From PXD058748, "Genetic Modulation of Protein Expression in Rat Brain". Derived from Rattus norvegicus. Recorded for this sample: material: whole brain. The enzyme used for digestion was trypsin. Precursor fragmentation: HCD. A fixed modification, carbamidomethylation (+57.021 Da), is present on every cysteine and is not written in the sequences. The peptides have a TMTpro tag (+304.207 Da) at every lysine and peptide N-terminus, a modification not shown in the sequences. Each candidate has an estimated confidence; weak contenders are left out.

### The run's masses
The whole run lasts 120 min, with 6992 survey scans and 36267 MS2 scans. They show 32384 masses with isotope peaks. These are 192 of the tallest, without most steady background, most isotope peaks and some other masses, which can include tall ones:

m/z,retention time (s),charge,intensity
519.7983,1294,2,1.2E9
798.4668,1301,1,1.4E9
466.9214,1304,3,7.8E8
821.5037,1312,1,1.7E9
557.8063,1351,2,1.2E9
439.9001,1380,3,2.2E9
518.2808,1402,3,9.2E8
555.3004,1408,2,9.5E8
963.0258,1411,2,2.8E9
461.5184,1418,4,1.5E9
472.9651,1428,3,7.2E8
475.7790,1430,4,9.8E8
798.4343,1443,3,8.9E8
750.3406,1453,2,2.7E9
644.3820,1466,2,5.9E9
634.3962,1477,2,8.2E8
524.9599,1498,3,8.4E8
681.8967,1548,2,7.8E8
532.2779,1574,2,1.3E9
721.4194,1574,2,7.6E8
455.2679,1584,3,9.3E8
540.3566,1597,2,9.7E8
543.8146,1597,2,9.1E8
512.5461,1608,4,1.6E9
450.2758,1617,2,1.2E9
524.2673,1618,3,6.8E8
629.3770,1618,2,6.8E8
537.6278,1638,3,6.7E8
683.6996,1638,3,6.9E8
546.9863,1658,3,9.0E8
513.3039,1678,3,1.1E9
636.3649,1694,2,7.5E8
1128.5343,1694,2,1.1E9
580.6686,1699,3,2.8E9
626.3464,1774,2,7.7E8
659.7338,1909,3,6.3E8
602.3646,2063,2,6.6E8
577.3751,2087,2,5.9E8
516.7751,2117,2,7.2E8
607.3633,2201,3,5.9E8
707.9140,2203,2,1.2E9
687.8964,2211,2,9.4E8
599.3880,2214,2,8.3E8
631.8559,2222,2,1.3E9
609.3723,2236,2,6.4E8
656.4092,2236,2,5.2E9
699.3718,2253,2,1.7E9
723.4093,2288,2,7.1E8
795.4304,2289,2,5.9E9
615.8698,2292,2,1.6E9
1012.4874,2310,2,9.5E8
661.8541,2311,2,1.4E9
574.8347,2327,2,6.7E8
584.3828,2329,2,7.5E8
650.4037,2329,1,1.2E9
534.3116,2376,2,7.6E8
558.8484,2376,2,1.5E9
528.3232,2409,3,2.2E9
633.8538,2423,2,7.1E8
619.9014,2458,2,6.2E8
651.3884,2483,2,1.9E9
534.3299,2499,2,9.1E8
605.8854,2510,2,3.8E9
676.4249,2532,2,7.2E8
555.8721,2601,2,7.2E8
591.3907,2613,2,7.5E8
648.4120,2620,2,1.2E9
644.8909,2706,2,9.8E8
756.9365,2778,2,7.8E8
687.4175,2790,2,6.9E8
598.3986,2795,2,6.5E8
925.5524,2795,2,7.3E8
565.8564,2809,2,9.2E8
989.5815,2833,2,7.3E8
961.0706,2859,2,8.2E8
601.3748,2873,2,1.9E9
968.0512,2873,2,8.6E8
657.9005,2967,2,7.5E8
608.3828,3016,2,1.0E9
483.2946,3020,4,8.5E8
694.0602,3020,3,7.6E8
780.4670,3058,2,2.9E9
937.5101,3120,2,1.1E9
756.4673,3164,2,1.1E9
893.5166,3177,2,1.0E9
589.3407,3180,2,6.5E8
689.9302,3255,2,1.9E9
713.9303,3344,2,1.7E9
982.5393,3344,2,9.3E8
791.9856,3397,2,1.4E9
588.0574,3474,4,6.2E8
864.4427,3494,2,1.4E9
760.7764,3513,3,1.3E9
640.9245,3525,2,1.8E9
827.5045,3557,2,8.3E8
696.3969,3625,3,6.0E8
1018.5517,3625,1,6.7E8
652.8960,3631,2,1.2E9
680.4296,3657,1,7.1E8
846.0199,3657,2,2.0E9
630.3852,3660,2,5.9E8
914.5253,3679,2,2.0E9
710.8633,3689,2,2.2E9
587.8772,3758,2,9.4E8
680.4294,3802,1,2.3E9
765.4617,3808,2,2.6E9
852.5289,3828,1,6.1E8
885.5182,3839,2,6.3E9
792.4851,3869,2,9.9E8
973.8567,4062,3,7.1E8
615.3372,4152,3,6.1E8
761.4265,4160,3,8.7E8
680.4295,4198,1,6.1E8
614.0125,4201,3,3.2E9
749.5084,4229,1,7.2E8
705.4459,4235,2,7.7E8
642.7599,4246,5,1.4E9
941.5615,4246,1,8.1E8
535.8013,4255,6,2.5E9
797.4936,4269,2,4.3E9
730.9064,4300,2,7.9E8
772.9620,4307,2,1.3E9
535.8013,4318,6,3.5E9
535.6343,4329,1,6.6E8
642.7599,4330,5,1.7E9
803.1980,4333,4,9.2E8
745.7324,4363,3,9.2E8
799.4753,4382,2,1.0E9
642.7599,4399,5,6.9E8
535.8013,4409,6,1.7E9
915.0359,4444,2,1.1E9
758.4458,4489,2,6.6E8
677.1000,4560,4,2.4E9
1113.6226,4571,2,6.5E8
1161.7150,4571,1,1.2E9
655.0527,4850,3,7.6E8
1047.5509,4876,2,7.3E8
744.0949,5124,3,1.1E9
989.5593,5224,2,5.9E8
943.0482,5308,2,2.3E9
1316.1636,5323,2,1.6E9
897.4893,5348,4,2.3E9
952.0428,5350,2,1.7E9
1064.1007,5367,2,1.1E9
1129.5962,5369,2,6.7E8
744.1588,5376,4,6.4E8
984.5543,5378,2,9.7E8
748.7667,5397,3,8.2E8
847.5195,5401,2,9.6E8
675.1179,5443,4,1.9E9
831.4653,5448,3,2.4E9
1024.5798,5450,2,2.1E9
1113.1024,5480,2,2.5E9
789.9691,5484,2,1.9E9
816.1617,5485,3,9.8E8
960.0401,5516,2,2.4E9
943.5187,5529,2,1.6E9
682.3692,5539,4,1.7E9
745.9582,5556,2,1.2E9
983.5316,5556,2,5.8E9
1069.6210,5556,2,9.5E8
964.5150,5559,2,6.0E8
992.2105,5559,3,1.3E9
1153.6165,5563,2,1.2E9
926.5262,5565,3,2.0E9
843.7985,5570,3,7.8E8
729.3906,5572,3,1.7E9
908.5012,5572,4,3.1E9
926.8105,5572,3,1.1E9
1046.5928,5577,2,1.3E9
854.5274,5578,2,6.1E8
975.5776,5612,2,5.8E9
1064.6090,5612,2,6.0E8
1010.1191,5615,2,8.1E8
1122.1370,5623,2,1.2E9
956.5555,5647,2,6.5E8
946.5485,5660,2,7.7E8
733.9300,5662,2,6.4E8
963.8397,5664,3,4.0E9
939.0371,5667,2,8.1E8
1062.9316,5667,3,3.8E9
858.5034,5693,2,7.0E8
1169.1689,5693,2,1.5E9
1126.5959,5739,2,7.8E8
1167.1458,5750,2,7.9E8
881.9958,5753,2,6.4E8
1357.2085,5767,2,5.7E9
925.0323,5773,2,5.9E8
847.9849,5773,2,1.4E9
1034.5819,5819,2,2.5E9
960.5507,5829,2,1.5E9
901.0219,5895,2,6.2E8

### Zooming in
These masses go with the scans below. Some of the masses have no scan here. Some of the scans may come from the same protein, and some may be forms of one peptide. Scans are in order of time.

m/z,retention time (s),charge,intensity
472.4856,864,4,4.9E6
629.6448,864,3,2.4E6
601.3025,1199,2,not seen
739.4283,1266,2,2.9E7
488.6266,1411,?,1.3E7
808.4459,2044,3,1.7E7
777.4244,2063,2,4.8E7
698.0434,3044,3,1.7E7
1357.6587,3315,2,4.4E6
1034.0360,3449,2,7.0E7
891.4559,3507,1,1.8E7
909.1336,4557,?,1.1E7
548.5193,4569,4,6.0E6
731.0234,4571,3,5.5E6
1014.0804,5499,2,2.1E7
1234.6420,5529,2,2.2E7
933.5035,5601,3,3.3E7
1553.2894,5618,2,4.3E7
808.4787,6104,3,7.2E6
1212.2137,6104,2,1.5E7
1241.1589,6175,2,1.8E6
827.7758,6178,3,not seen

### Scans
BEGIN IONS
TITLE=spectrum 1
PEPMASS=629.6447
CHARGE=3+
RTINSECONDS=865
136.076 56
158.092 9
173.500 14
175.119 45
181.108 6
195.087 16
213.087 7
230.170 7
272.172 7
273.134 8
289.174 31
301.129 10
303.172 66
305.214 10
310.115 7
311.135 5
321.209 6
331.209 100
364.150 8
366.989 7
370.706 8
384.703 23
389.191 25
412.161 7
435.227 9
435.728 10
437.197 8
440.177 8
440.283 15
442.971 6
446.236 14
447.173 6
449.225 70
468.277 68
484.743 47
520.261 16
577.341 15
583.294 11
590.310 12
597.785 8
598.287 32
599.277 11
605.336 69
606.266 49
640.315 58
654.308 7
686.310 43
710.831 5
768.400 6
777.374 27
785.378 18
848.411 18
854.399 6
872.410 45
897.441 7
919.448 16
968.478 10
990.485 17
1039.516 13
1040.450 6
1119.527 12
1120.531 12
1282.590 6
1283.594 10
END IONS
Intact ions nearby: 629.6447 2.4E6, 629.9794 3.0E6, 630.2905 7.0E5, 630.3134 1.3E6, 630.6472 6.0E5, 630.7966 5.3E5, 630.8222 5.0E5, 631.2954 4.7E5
Labelled peaks:
136.08,immonium Y
158.09,y_1-NH3
175.12,y_1
195.09,internal HG
273.13,internal HY-CO
301.13,internal HY
303.17,b_2²⁺
305.21,cleaved tag
310.12,internal GHD
331.21,y_3
364.15,internal YEA
384.70,b_3²⁺
389.19,y_7²⁺
440.28,a_1
446.24,y_4
447.17,internal HGHD
449.23,b_4²⁺
468.28,b_1
484.74,b_5²⁺
520.26,b_6²⁺
577.34,a_2
583.29,y_5
605.34,b_2
640.32,y_6
768.40,b_3
777.37,y_7
848.41,y_8
897.44,b_4
919.45,y_9
968.48,b_5
990.49,y_10
1039.52,b_6
1119.53,y_11
1120.53,y_11 isotope
1282.59,y_12
Candidate peptides:
  YHYEAAAHGHDGVR (prob. 99%)
Source protein: Hyaluronan and proteoglycan link protein 4 (Hapln4, A0ABK0LGA2)

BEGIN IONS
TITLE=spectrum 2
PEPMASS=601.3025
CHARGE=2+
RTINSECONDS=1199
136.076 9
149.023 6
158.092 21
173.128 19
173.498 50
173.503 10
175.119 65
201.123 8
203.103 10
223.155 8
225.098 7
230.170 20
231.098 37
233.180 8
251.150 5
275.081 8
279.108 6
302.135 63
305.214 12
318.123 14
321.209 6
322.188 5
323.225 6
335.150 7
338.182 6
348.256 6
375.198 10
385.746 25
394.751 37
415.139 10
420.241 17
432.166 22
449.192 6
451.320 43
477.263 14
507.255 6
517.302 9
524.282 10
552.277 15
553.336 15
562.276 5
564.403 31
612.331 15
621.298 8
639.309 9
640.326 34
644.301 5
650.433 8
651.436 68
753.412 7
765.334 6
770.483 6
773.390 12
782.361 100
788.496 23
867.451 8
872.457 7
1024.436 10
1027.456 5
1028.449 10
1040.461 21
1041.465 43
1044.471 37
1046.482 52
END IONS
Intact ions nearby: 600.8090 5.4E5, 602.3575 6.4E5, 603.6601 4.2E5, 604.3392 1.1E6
Labelled peaks:
136.08,immonium Y
158.09,y_1-NH3
175.12,y_1
305.21,cleaved tag
318.12,y_2-NH3
335.15,y_2
420.24,b_1
432.17,y_3-NH3
449.19,y_3
477.26,b_2
562.28,y_4
612.33,a_3
640.33,b_3
753.41,b_4
765.33,y_6-NH3
782.36,y_6
867.45,b_5
Candidate peptides:
  DGYINCR (prob. 99%)
Source protein: Calcium-binding protein 1 (Cabp1, O88751)

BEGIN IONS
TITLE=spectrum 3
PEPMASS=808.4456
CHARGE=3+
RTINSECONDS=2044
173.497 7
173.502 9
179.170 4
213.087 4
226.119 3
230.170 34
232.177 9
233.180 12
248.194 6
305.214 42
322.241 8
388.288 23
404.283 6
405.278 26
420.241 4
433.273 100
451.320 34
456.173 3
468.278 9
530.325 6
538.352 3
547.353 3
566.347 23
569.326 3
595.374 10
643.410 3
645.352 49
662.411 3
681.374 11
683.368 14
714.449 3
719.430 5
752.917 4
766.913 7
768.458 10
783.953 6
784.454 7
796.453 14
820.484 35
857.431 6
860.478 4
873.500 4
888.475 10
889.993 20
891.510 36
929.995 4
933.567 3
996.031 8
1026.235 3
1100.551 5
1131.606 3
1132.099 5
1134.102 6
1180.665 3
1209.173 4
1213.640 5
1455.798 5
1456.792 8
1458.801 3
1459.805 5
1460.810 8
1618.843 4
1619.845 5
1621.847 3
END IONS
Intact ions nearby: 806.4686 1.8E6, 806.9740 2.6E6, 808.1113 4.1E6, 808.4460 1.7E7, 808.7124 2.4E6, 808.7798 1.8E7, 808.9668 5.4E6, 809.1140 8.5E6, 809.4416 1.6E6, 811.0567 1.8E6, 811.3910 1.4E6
Labelled peaks:
213.09,internal PD
305.21,cleaved tag
405.28,a_1
433.27,b_1
451.32,y_1
456.17,internal PDEN
530.33,b_2
547.35,internal NK
566.35,y_2
645.35,b_3
662.41,y_6²⁺
681.37,y_3
719.43,y_7²⁺
766.91,b_8²⁺
783.95,y_8²⁺
784.45,y_8²⁺ isotope
857.43,b_5
873.50,y_5-H2O
888.48,internal PDENK
889.99,y_10²⁺
891.51,y_5
996.03,y_12²⁺
Candidate peptides:
  QPDPDENKPLDDK (prob. 99%)
Source protein: Calpastatin (Cast, P27321)

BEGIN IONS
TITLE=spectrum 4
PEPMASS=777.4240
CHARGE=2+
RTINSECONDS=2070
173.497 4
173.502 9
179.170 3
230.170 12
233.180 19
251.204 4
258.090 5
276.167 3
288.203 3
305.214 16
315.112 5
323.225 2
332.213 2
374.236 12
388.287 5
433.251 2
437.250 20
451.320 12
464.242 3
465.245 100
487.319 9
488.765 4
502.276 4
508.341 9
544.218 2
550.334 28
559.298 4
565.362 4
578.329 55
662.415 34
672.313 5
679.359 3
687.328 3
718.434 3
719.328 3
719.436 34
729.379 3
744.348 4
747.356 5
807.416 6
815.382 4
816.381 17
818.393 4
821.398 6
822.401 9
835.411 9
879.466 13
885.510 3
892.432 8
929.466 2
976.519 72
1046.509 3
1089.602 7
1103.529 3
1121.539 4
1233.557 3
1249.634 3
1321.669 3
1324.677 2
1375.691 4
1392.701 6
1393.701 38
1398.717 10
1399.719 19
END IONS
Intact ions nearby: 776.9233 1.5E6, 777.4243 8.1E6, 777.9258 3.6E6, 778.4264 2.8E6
Labelled peaks:
258.09,internal PC
305.21,cleaved tag
315.11,internal PCG
437.25,a_1
451.32,y_1
465.25,b_1
488.77,y_7²⁺
508.34,y_2
550.33,a_2
565.36,y_3
578.33,b_2
662.42,y_4
719.44,y_5
807.42,a_4
835.41,b_4
879.47,y_6
892.43,b_5
976.52,y_7
1046.51,b_7
1089.60,y_8
1103.53,b_8
Candidate peptides:
  CLPCGPGGK (prob. 99%)
Source protein: Oxytocin-neurophysin 1 (Oxt, P01179) (or a close relative)

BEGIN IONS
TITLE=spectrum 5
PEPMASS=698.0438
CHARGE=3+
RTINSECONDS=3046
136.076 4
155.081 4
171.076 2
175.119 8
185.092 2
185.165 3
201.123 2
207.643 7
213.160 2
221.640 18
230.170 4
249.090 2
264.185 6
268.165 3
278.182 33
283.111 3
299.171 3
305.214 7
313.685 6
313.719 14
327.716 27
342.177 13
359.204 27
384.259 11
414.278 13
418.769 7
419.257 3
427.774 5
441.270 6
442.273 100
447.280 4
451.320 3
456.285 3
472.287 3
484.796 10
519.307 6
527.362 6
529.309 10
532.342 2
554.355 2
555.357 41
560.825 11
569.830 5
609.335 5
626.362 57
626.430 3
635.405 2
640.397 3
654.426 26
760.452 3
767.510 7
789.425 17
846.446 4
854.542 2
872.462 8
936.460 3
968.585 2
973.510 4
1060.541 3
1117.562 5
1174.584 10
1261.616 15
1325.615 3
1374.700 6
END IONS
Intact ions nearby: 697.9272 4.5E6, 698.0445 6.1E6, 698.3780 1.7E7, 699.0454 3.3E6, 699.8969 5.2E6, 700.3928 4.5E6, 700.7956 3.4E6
Labelled peaks:
136.08,immonium Y
155.08,internal PG
175.12,y_1
185.09,internal PS
185.17,internal IV-CO
201.12,internal LS
213.16,internal IV
221.64,b_1²⁺
249.09,internal TM[Oxidation]
268.17,internal PGL
278.18,b_2²⁺
305.21,cleaved tag
313.69,y_6²⁺
327.72,b_3²⁺
342.18,y_3-NH3
359.20,y_3
384.26,b_4²⁺
414.28,a_1
418.77,b_5-H2O²⁺
427.77,b_5²⁺
442.27,b_1
447.28,b_6-H2O²⁺
456.29,b_6²⁺
472.29,y_4
484.80,b_7²⁺
519.31,b_8-H2O²⁺
527.36,a_2
529.31,y_5
555.36,b_2
569.83,b_9-H2O²⁺
609.34,y_6-NH3
626.36,y_6
626.43,a_3
654.43,b_3
767.51,b_4
789.43,y_7
854.54,b_5
872.46,y_8-CH4SO
936.46,y_8
968.59,b_7
973.51,y_9-CH4SO
1060.54,y_10-CH4SO
1117.56,y_11-CH4SO
1174.58,y_12-CH4SO
1261.62,y_13-CH4SO
1325.62,y_13
1374.70,y_14-CH4SO
Candidate peptides:
  HIVLSGGSTM[Oxidation]YPGLPSR (prob. 99%)
Source protein: Actin-related protein 2 (Actr2, Q5M7U6)

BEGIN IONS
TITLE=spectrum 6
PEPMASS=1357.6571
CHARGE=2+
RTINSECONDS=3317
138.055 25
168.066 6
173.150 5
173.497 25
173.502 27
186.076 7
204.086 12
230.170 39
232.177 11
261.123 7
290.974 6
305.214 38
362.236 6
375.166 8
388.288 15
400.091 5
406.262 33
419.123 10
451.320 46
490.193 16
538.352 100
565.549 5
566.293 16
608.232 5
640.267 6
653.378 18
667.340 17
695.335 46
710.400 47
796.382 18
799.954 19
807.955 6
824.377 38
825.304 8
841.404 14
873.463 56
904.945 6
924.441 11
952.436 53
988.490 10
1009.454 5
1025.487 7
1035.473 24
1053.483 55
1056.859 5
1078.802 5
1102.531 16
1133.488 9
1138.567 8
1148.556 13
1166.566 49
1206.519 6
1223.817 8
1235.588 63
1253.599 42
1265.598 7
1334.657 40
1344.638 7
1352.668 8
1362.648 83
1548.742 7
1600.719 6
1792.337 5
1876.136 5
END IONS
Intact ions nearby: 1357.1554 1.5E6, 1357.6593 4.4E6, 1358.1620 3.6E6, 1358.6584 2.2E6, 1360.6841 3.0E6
Labelled peaks:
261.12,internal PY
305.21,cleaved tag
375.17,internal PYN
406.26,b_1
419.12,internal CEE
451.32,y_1
490.19,internal PYND
538.35,y_2
566.29,b_2
653.38,y_3
667.34,a_3
695.34,b_3
710.40,y_4
796.38,a_4
824.38,b_4
873.46,y_5
924.44,a_5
952.44,b_5
988.49,y_6
1025.49,a_6
1035.47,b_6-H2O
1053.48,b_6
1102.53,y_7
1138.57,a_7
1148.56,b_7-H2O
1166.57,b_7
1235.59,b_8-H2O
1253.60,b_8
1265.60,y_8
1334.66,b_9-H2O
1344.64,y_9-H2O
1352.67,b_9
1362.65,y_9
1548.74,y_11
Candidate peptides:
  TCEEQTLSVPYNDYGDSK (prob. 99%)
Source protein: RCG46046 (Astn1, A6ID38)

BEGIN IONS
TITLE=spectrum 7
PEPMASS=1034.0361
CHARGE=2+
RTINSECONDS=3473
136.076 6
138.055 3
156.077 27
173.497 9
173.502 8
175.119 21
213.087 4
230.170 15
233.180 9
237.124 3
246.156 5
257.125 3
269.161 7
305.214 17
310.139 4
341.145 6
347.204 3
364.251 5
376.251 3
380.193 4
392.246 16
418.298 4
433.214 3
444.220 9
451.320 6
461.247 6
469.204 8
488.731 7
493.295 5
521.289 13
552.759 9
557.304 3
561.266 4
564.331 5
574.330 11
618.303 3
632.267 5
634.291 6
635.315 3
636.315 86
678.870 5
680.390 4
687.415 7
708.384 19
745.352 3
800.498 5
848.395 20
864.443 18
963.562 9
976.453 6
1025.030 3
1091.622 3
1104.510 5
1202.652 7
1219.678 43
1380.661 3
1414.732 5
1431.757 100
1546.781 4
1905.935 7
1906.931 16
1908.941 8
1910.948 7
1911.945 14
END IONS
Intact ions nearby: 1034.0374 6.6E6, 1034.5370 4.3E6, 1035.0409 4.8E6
Labelled peaks:
136.08,immonium Y
175.12,y_1
213.09,internal DP
246.16,y_2
257.13,internal QQ
305.21,cleaved tag
341.15,internal PDQ
347.20,y_3
364.25,a_1
392.25,b_1
444.22,y_4-NH3
461.25,y_4
469.20,internal PDQQ
493.30,a_2
521.29,b_2
557.30,y_5-NH3
574.33,y_5
618.30,b_3-H2O
632.27,internal PDQQY
636.32,b_3
687.42,y_6
745.35,internal PDQQYL
800.50,y_7
848.40,b_5
963.56,y_8
976.45,b_6
1025.03,precursor-H2O²⁺
1091.62,y_9
1104.51,b_7
1202.65,y_10-NH3
1219.68,y_10
1380.66,b_9
1414.73,y_12-NH3
1431.76,y_12
1546.78,y_13
Candidate peptides:
  SEDPDQQYLILNTAR (prob. 99%)
Source protein: Vacuolar protein sorting-associated protein 35 (Vps35, A0A8I6AI89)

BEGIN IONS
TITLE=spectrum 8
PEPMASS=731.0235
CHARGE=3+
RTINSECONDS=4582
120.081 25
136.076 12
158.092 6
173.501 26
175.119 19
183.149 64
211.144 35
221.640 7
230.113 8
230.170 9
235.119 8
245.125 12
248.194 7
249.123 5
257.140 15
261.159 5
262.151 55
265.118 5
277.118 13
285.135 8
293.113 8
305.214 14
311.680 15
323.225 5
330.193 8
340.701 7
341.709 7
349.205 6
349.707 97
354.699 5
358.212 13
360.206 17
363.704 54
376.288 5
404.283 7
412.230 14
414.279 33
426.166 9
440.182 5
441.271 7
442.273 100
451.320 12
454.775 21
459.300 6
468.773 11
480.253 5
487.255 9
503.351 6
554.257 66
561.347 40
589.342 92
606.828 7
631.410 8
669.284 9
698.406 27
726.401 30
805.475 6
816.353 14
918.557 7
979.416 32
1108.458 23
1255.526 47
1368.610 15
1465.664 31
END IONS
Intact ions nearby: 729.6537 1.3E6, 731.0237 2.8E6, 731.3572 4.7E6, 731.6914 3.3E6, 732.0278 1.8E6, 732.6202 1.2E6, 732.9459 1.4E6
Labelled peaks:
120.08,immonium F
136.08,immonium Y
158.09,y_1-NH3
175.12,y_1
183.15,internal PL-CO
211.14,internal PL
221.64,b_1²⁺
235.12,internal HP
245.13,y_2-NH3
249.12,internal FE-CO
257.14,internal FH-CO
261.16,internal LF
262.15,y_2
265.12,internal EY-CO
277.12,internal FE
285.14,internal FH
293.11,internal EY
305.21,cleaved tag
354.70,b_3-H2O²⁺
358.21,internal PLF
363.70,b_3²⁺
412.23,b_4²⁺
414.28,a_1
426.17,internal YFD
440.18,internal FEY
442.27,b_1
468.77,b_5²⁺
487.26,internal PLFE
554.26,y_4
561.35,a_2
589.34,b_2
606.83,b_7²⁺
669.28,y_5
698.41,a_3
726.40,b_3
816.35,y_6
979.42,y_7
1108.46,y_8
1255.53,y_9
1368.61,y_10
1465.66,y_11
Candidate peptides:
  HFHPLFEYFDYESR (prob. 99%)
Source protein: Vacuolar protein sorting-associated protein 35 (Vps35, A0A8I6AI89)

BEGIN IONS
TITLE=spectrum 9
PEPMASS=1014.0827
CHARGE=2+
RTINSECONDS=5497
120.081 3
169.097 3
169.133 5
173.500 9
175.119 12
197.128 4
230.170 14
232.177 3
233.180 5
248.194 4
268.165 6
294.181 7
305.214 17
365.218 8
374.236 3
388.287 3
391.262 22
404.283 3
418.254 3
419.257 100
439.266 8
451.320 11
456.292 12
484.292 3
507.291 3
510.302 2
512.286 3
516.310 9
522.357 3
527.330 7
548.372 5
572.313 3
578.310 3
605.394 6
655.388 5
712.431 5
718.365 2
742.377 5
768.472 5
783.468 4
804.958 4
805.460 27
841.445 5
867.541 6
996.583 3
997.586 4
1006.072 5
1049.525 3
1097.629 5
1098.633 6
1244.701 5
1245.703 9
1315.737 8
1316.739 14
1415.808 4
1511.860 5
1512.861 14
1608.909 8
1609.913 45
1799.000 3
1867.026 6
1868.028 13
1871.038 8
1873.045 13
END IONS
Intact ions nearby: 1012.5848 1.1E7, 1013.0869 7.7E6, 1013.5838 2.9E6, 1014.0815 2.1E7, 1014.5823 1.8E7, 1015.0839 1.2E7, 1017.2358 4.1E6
Labelled peaks:
120.08,immonium F
169.10,internal AP
169.13,internal PV-CO
175.12,y_1
197.13,internal PV
268.17,internal PVA
294.18,internal PPV
305.21,cleaved tag
365.22,internal PPVA
391.26,a_1
419.26,b_1
439.27,y_4-NH3
456.29,y_4
510.30,y_5-NH3
512.29,internal PPVAF
516.31,b_2
527.33,y_5
655.39,y_6
712.43,b_4
768.47,y_7
783.47,b_5
804.96,y_15²⁺
867.54,y_8
996.58,y_9
1097.63,y_10
1098.63,y_10 isotope
1244.70,y_11
1315.74,y_12
1511.86,y_14
1608.91,y_15
Candidate peptides:
  NPPVAFTEVLQAPAIR (prob. 99%)
Source protein: Protein phosphatase 1, regulatory subunit 3F (Ppp1r3f, A0A8I6AHW4)

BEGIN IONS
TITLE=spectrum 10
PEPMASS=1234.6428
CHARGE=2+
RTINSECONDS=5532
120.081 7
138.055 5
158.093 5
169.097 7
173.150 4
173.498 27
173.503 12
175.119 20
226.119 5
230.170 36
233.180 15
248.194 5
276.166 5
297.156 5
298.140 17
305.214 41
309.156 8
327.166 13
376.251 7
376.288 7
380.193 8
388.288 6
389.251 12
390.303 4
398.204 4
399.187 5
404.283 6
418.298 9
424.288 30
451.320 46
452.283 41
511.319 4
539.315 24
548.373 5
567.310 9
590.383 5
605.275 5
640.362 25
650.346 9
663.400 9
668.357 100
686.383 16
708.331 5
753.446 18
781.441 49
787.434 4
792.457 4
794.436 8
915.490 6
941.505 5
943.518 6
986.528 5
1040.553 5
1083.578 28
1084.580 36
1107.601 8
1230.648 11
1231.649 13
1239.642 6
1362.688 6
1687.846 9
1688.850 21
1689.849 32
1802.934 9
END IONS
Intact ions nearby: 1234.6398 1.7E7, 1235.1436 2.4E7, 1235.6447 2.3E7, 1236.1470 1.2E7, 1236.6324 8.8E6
Labelled peaks:
120.08,immonium F
158.09,y_1-NH3
169.10,internal PA
175.12,y_1
226.12,internal PAG
276.17,y_2
297.16,internal PAGA
298.14,internal PAE
305.21,cleaved tag
309.16,internal PTQ-H2O
327.17,internal PTQ
389.25,y_3
398.20,internal PAGAT
399.19,internal TPAE
424.29,a_1
452.28,b_1
511.32,a_2
539.32,b_2
605.28,internal PTQMF
640.36,a_3
650.35,b_3-H2O
668.36,b_3
686.38,y_6
753.45,a_4
781.44,b_4
787.43,y_7
915.49,y_9
986.53,y_10
1083.58,y_11
1084.58,y_11 isotope
1107.60,b_7
1230.65,y_12
1231.65,y_12 isotope
1687.85,y_16
Candidate peptides:
  FSELPTQMFPAGATPAEITR (prob. 99%)
Source protein: Protein AAR2 homolog (Aar2, A0A0G2K0P7)

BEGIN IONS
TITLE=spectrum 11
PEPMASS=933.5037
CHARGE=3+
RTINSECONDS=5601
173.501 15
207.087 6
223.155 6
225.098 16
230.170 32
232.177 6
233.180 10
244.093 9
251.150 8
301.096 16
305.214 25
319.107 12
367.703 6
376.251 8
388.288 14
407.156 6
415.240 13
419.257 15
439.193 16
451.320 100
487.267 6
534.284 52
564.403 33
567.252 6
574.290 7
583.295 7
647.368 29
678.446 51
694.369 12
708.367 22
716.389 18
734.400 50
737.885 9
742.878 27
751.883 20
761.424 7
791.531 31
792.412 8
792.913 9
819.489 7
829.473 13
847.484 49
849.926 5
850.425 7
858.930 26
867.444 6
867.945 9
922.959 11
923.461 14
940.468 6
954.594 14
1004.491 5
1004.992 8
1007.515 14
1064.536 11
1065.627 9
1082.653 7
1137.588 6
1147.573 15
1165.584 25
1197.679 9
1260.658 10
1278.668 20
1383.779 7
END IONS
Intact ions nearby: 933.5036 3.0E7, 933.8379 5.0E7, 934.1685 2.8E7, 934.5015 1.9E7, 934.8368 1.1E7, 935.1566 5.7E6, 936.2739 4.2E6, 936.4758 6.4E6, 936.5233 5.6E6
Labelled peaks:
207.09,internal HS-H2O
223.16,internal LH-CO
225.10,internal HS
244.09,internal DQ
251.15,internal LH
301.10,internal CGT-H2O
305.21,cleaved tag
319.11,internal CGT
407.16,internal DQY
419.26,b_1
439.19,internal HSVD
451.32,y_1
534.28,b_2
564.40,y_2
647.37,b_3
678.45,y_3
708.37,b_10²⁺
716.39,b_4-H2O
734.40,b_4
742.88,b_11-H2O²⁺
751.88,b_11²⁺
791.53,y_4
792.41,b_12-H2O²⁺
792.91,b_12-H2O²⁺ isotope
819.49,a_5
829.47,b_5-H2O
847.48,b_5
849.93,b_13-H2O²⁺
850.43,b_13-NH3²⁺
858.93,b_13²⁺
922.96,b_14²⁺
923.46,b_14²⁺ isotope
954.59,y_5
1004.49,b_15²⁺
1004.99,b_15²⁺ isotope
1007.52,b_6
1064.54,b_7
1065.63,y_6-NH3
1082.65,y_6
1137.59,a_8
1147.57,b_8-H2O
1165.58,b_8
1197.68,y_7
1260.66,b_9-H2O
1278.67,b_9
1383.78,y_9
Candidate peptides:
  NDLSICGTLHSVDQYLNIK (prob. 99%)
Source protein: U6 snRNA-associated Sm-like protein LSm2 (Lsm2, A6KTP7)

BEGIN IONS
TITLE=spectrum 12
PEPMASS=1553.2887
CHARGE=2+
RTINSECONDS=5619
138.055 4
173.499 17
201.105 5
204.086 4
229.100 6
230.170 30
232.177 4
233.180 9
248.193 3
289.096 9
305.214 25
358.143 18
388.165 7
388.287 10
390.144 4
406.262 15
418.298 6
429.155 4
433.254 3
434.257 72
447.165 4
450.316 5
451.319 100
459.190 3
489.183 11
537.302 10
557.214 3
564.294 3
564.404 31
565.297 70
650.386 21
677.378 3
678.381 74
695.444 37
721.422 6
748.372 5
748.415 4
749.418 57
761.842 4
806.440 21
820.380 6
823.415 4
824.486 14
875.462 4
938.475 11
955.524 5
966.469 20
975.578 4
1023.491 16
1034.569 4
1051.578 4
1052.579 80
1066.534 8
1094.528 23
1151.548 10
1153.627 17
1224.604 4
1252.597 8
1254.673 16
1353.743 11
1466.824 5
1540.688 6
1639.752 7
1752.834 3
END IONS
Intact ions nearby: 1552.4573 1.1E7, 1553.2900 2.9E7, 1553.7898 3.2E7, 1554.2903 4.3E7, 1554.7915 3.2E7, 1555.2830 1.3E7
Labelled peaks:
201.11,internal PM-CO
229.10,internal PM
289.10,internal CQ
305.21,cleaved tag
358.14,internal PME
388.17,internal CQV
390.14,internal TCQ
406.26,a_1
434.26,b_1
447.17,internal GTCQ
451.32,y_1
459.19,internal TPME
489.18,internal PMEM
537.30,a_2
564.40,y_2
565.30,b_2
650.39,a_3
678.38,b_3
695.44,y_3
721.42,a_4
749.42,b_4
806.44,b_5
824.49,y_4
938.48,a_6
955.52,y_5
966.47,b_6
1023.49,b_7
1034.57,y_6-H2O
1052.58,y_6
1066.53,a_8
1094.53,b_8
1151.55,b_9
1153.63,y_7
1224.60,a_10
1252.60,b_10
1254.67,y_8
1353.74,y_9
1466.82,y_10
1540.69,b_12
1639.75,b_13
1752.83,b_14
Candidate peptides:
  EMLAGCGAGTCQVIVTTPMEMLK (prob. 99%)
Source protein: Mitochondrial glutamate carrier 1 (Slc25a22, A0A0G2K5L2)

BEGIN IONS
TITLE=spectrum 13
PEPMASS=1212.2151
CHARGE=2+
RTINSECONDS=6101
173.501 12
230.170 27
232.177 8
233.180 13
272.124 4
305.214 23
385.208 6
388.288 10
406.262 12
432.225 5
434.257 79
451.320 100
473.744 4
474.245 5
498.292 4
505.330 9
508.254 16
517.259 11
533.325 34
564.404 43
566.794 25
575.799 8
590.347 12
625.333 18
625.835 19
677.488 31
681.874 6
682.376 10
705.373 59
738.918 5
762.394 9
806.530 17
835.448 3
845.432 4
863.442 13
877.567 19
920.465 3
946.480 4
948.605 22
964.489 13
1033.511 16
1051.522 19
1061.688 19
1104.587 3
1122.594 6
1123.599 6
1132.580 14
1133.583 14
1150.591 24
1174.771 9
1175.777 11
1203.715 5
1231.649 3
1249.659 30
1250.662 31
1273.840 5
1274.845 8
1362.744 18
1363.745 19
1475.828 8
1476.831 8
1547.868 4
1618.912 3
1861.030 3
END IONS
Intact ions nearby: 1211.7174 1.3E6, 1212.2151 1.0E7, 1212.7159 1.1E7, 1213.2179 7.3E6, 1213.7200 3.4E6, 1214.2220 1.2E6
Labelled peaks:
272.12,internal VGD
305.21,cleaved tag
385.21,internal IAAE
406.26,a_1
434.26,b_1
451.32,y_1
505.33,a_2
533.33,b_2
564.40,y_2
590.35,b_3
677.49,y_3
705.37,b_4
762.39,b_5
806.53,y_4
835.45,a_6
845.43,b_6-H2O
863.44,b_6
877.57,y_5
946.48,b_7-H2O
948.61,y_6
964.49,b_7
1033.51,b_8-H2O
1051.52,b_8
1061.69,y_7
1122.59,a_9
1123.60,a_9 isotope
1132.58,b_9-H2O
1133.58,b_9-H2O isotope
1150.59,b_9
1174.77,y_8
1175.78,y_8 isotope
1231.65,b_10-H2O
1249.66,b_10
1250.66,b_10 isotope
1273.84,y_9
1274.85,y_9 isotope
1362.74,b_11
1363.75,b_11 isotope
1475.83,b_12
1476.83,b_12 isotope
Candidate peptides:
  EVGDGTTSVVIIAAELLK (prob. 99%)
Source protein: T-complex protein 1 subunit alpha (Tcp1, P28480)

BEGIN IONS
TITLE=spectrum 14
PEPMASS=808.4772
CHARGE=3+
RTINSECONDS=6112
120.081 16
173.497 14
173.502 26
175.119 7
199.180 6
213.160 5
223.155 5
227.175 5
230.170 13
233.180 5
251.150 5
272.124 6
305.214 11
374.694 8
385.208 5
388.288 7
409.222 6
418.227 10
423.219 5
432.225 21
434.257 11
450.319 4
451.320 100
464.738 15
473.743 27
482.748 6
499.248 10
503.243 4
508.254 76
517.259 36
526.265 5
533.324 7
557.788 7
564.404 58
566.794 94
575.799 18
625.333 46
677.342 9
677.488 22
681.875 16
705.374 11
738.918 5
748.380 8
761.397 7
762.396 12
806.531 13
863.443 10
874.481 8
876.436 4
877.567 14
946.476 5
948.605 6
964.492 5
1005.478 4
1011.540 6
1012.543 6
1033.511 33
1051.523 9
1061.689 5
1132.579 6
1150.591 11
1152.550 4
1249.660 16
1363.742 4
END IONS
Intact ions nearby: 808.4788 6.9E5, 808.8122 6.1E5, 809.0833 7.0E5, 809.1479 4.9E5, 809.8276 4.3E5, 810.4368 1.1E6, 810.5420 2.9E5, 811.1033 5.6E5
The same neutral mass as scan 13, at another charge and at about the same time. The peaks in common include that scan's b_10, y_1, y_2, y_3, y_4, y_5, y_6 and y_7.
Labelled peaks:
272.12,internal VGD
305.21,cleaved tag
385.21,internal IAAE
434.26,b_1
451.32,y_1
533.32,b_2
564.40,y_2
677.49,y_3
705.37,b_4
762.40,b_5
806.53,y_4
863.44,b_6
877.57,y_5
946.48,b_7-H2O
948.61,y_6
964.49,b_7
1033.51,b_8-H2O
1051.52,b_8
1061.69,y_7
1132.58,b_9-H2O
1150.59,b_9
1249.66,b_10
Candidate peptides:
  EVGDGTTSVVIIAAELLK (prob. 99%)
Source protein: T-complex protein 1 subunit alpha (Tcp1, P28480)

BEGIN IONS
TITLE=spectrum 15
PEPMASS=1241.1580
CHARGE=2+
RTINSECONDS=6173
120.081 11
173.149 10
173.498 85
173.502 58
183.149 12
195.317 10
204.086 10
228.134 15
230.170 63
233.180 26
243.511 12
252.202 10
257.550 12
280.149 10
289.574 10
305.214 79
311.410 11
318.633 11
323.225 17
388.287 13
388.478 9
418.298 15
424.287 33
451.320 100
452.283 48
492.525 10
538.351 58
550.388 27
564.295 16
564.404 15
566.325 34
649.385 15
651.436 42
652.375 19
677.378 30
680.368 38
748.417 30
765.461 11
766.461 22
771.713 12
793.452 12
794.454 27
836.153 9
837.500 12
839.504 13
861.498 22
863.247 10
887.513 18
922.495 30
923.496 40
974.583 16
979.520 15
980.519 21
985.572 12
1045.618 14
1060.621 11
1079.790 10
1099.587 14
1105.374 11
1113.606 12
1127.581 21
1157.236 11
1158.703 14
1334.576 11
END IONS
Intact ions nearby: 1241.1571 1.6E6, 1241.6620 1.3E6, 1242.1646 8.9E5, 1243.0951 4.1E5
Labelled peaks:
120.08,immonium F
305.21,cleaved tag
424.29,a_1
451.32,y_1
452.28,b_1
538.35,y_2
566.33,b_2
651.44,y_3
652.38,a_3
680.37,b_3
765.46,a_4
766.46,y_4
793.45,b_4
837.50,y_5
922.50,b_5
979.52,b_6
1113.61,y_7
Candidate peptides:
  FNNLEGFLEEFADISK (prob. 99%)
Source protein: Chromodomain-helicase-DNA-binding protein 5 (Chd5, D3ZD32)

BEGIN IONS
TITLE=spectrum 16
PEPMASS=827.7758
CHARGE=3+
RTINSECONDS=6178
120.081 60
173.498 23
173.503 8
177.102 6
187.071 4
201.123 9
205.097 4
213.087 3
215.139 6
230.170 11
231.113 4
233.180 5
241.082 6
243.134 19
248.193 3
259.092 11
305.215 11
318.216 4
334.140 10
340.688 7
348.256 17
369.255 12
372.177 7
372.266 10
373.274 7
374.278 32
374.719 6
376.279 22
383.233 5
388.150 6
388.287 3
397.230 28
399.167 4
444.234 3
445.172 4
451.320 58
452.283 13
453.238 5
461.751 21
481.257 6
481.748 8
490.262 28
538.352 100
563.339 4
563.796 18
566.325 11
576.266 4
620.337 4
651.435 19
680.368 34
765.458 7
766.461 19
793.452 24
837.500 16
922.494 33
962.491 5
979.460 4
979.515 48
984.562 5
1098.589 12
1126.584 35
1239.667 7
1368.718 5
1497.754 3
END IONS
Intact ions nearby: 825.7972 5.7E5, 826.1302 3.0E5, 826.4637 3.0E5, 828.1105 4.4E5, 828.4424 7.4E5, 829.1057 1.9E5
Same neutral mass as scan 15, at another charge and at about the same time. Recurring here: scan 15's b_4, b_5, b_6, y_1, y_2, y_3, y_4 and y_5.
Labelled peaks:
120.08,immonium F
177.10,internal GF-CO
187.07,internal EG
201.12,internal IS
205.10,internal GF
215.14,internal LE-CO
241.08,internal EE-H2O
243.13,internal LE
259.09,internal EE
305.22,cleaved tag
334.14,internal EGF
372.18,internal LEE
451.32,y_1
452.28,b_1
538.35,y_2
566.33,b_2
651.44,y_3
680.37,b_3
765.46,a_4
766.46,y_4
793.45,b_4
837.50,y_5
922.49,b_5
962.49,b_6-NH3
979.52,b_6
984.56,y_6
1098.59,a_7
1126.58,b_7
1239.67,b_8
1368.72,b_9
1497.75,b_10
Candidate peptides:
  FNNLEGFLEEFADISK (prob. 99%)
Source protein: Chromodomain-helicase-DNA-binding protein 5 (Chd5, D3ZD32)

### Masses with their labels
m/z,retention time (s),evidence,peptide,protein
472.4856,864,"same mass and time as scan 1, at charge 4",YHYEAAAHGHDGVR,Hapln4
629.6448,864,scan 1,YHYEAAAHGHDGVR,Hapln4
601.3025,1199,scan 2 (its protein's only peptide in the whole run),DGYINCR,Cabp1 (rests on one peptide)
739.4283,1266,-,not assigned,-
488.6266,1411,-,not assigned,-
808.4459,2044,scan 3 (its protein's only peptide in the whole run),QPDPDENKPLDDK,Cast (rests on one peptide)
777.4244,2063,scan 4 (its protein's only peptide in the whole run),CLPCGPGGK,Oxt (or a close relative) (rests on one peptide)
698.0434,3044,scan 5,HIVLSGGSTM[Oxidation]YPGLPSR,Actr2
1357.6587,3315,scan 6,TCEEQTLSVPYNDYGDSK,Astn1
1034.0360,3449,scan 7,SEDPDQQYLILNTAR,Vps35
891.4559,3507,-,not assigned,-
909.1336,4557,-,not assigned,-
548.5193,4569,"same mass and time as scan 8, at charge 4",HFHPLFEYFDYESR,Vps35
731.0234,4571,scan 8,HFHPLFEYFDYESR,Vps35
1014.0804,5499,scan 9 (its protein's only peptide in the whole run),NPPVAFTEVLQAPAIR,Ppp1r3f (rests on one peptide)
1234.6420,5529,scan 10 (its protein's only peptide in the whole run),FSELPTQMFPAGATPAEITR,Aar2 (rests on one peptide)
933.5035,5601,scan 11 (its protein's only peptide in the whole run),NDLSICGTLHSVDQYLNIK,Lsm2 (rests on one peptide)
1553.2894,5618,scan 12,EMLAGCGAGTCQVIVTTPMEMLK,Slc25a22
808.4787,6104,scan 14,EVGDGTTSVVIIAAELLK,Tcp1
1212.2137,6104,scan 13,EVGDGTTSVVIIAAELLK,Tcp1
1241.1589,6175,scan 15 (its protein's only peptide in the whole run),FNNLEGFLEEFADISK,Chd5 (rests on one peptide)
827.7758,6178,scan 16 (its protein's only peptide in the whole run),FNNLEGFLEEFADISK,Chd5 (rests on one peptide)

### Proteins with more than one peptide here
- Scans 7 and 8: 2 peptides of Vacuolar protein sorting-associated protein 35 (Vps35, A0A8I6AI89). These scans cover residues 420-433 and 500-514 of its 796 residues.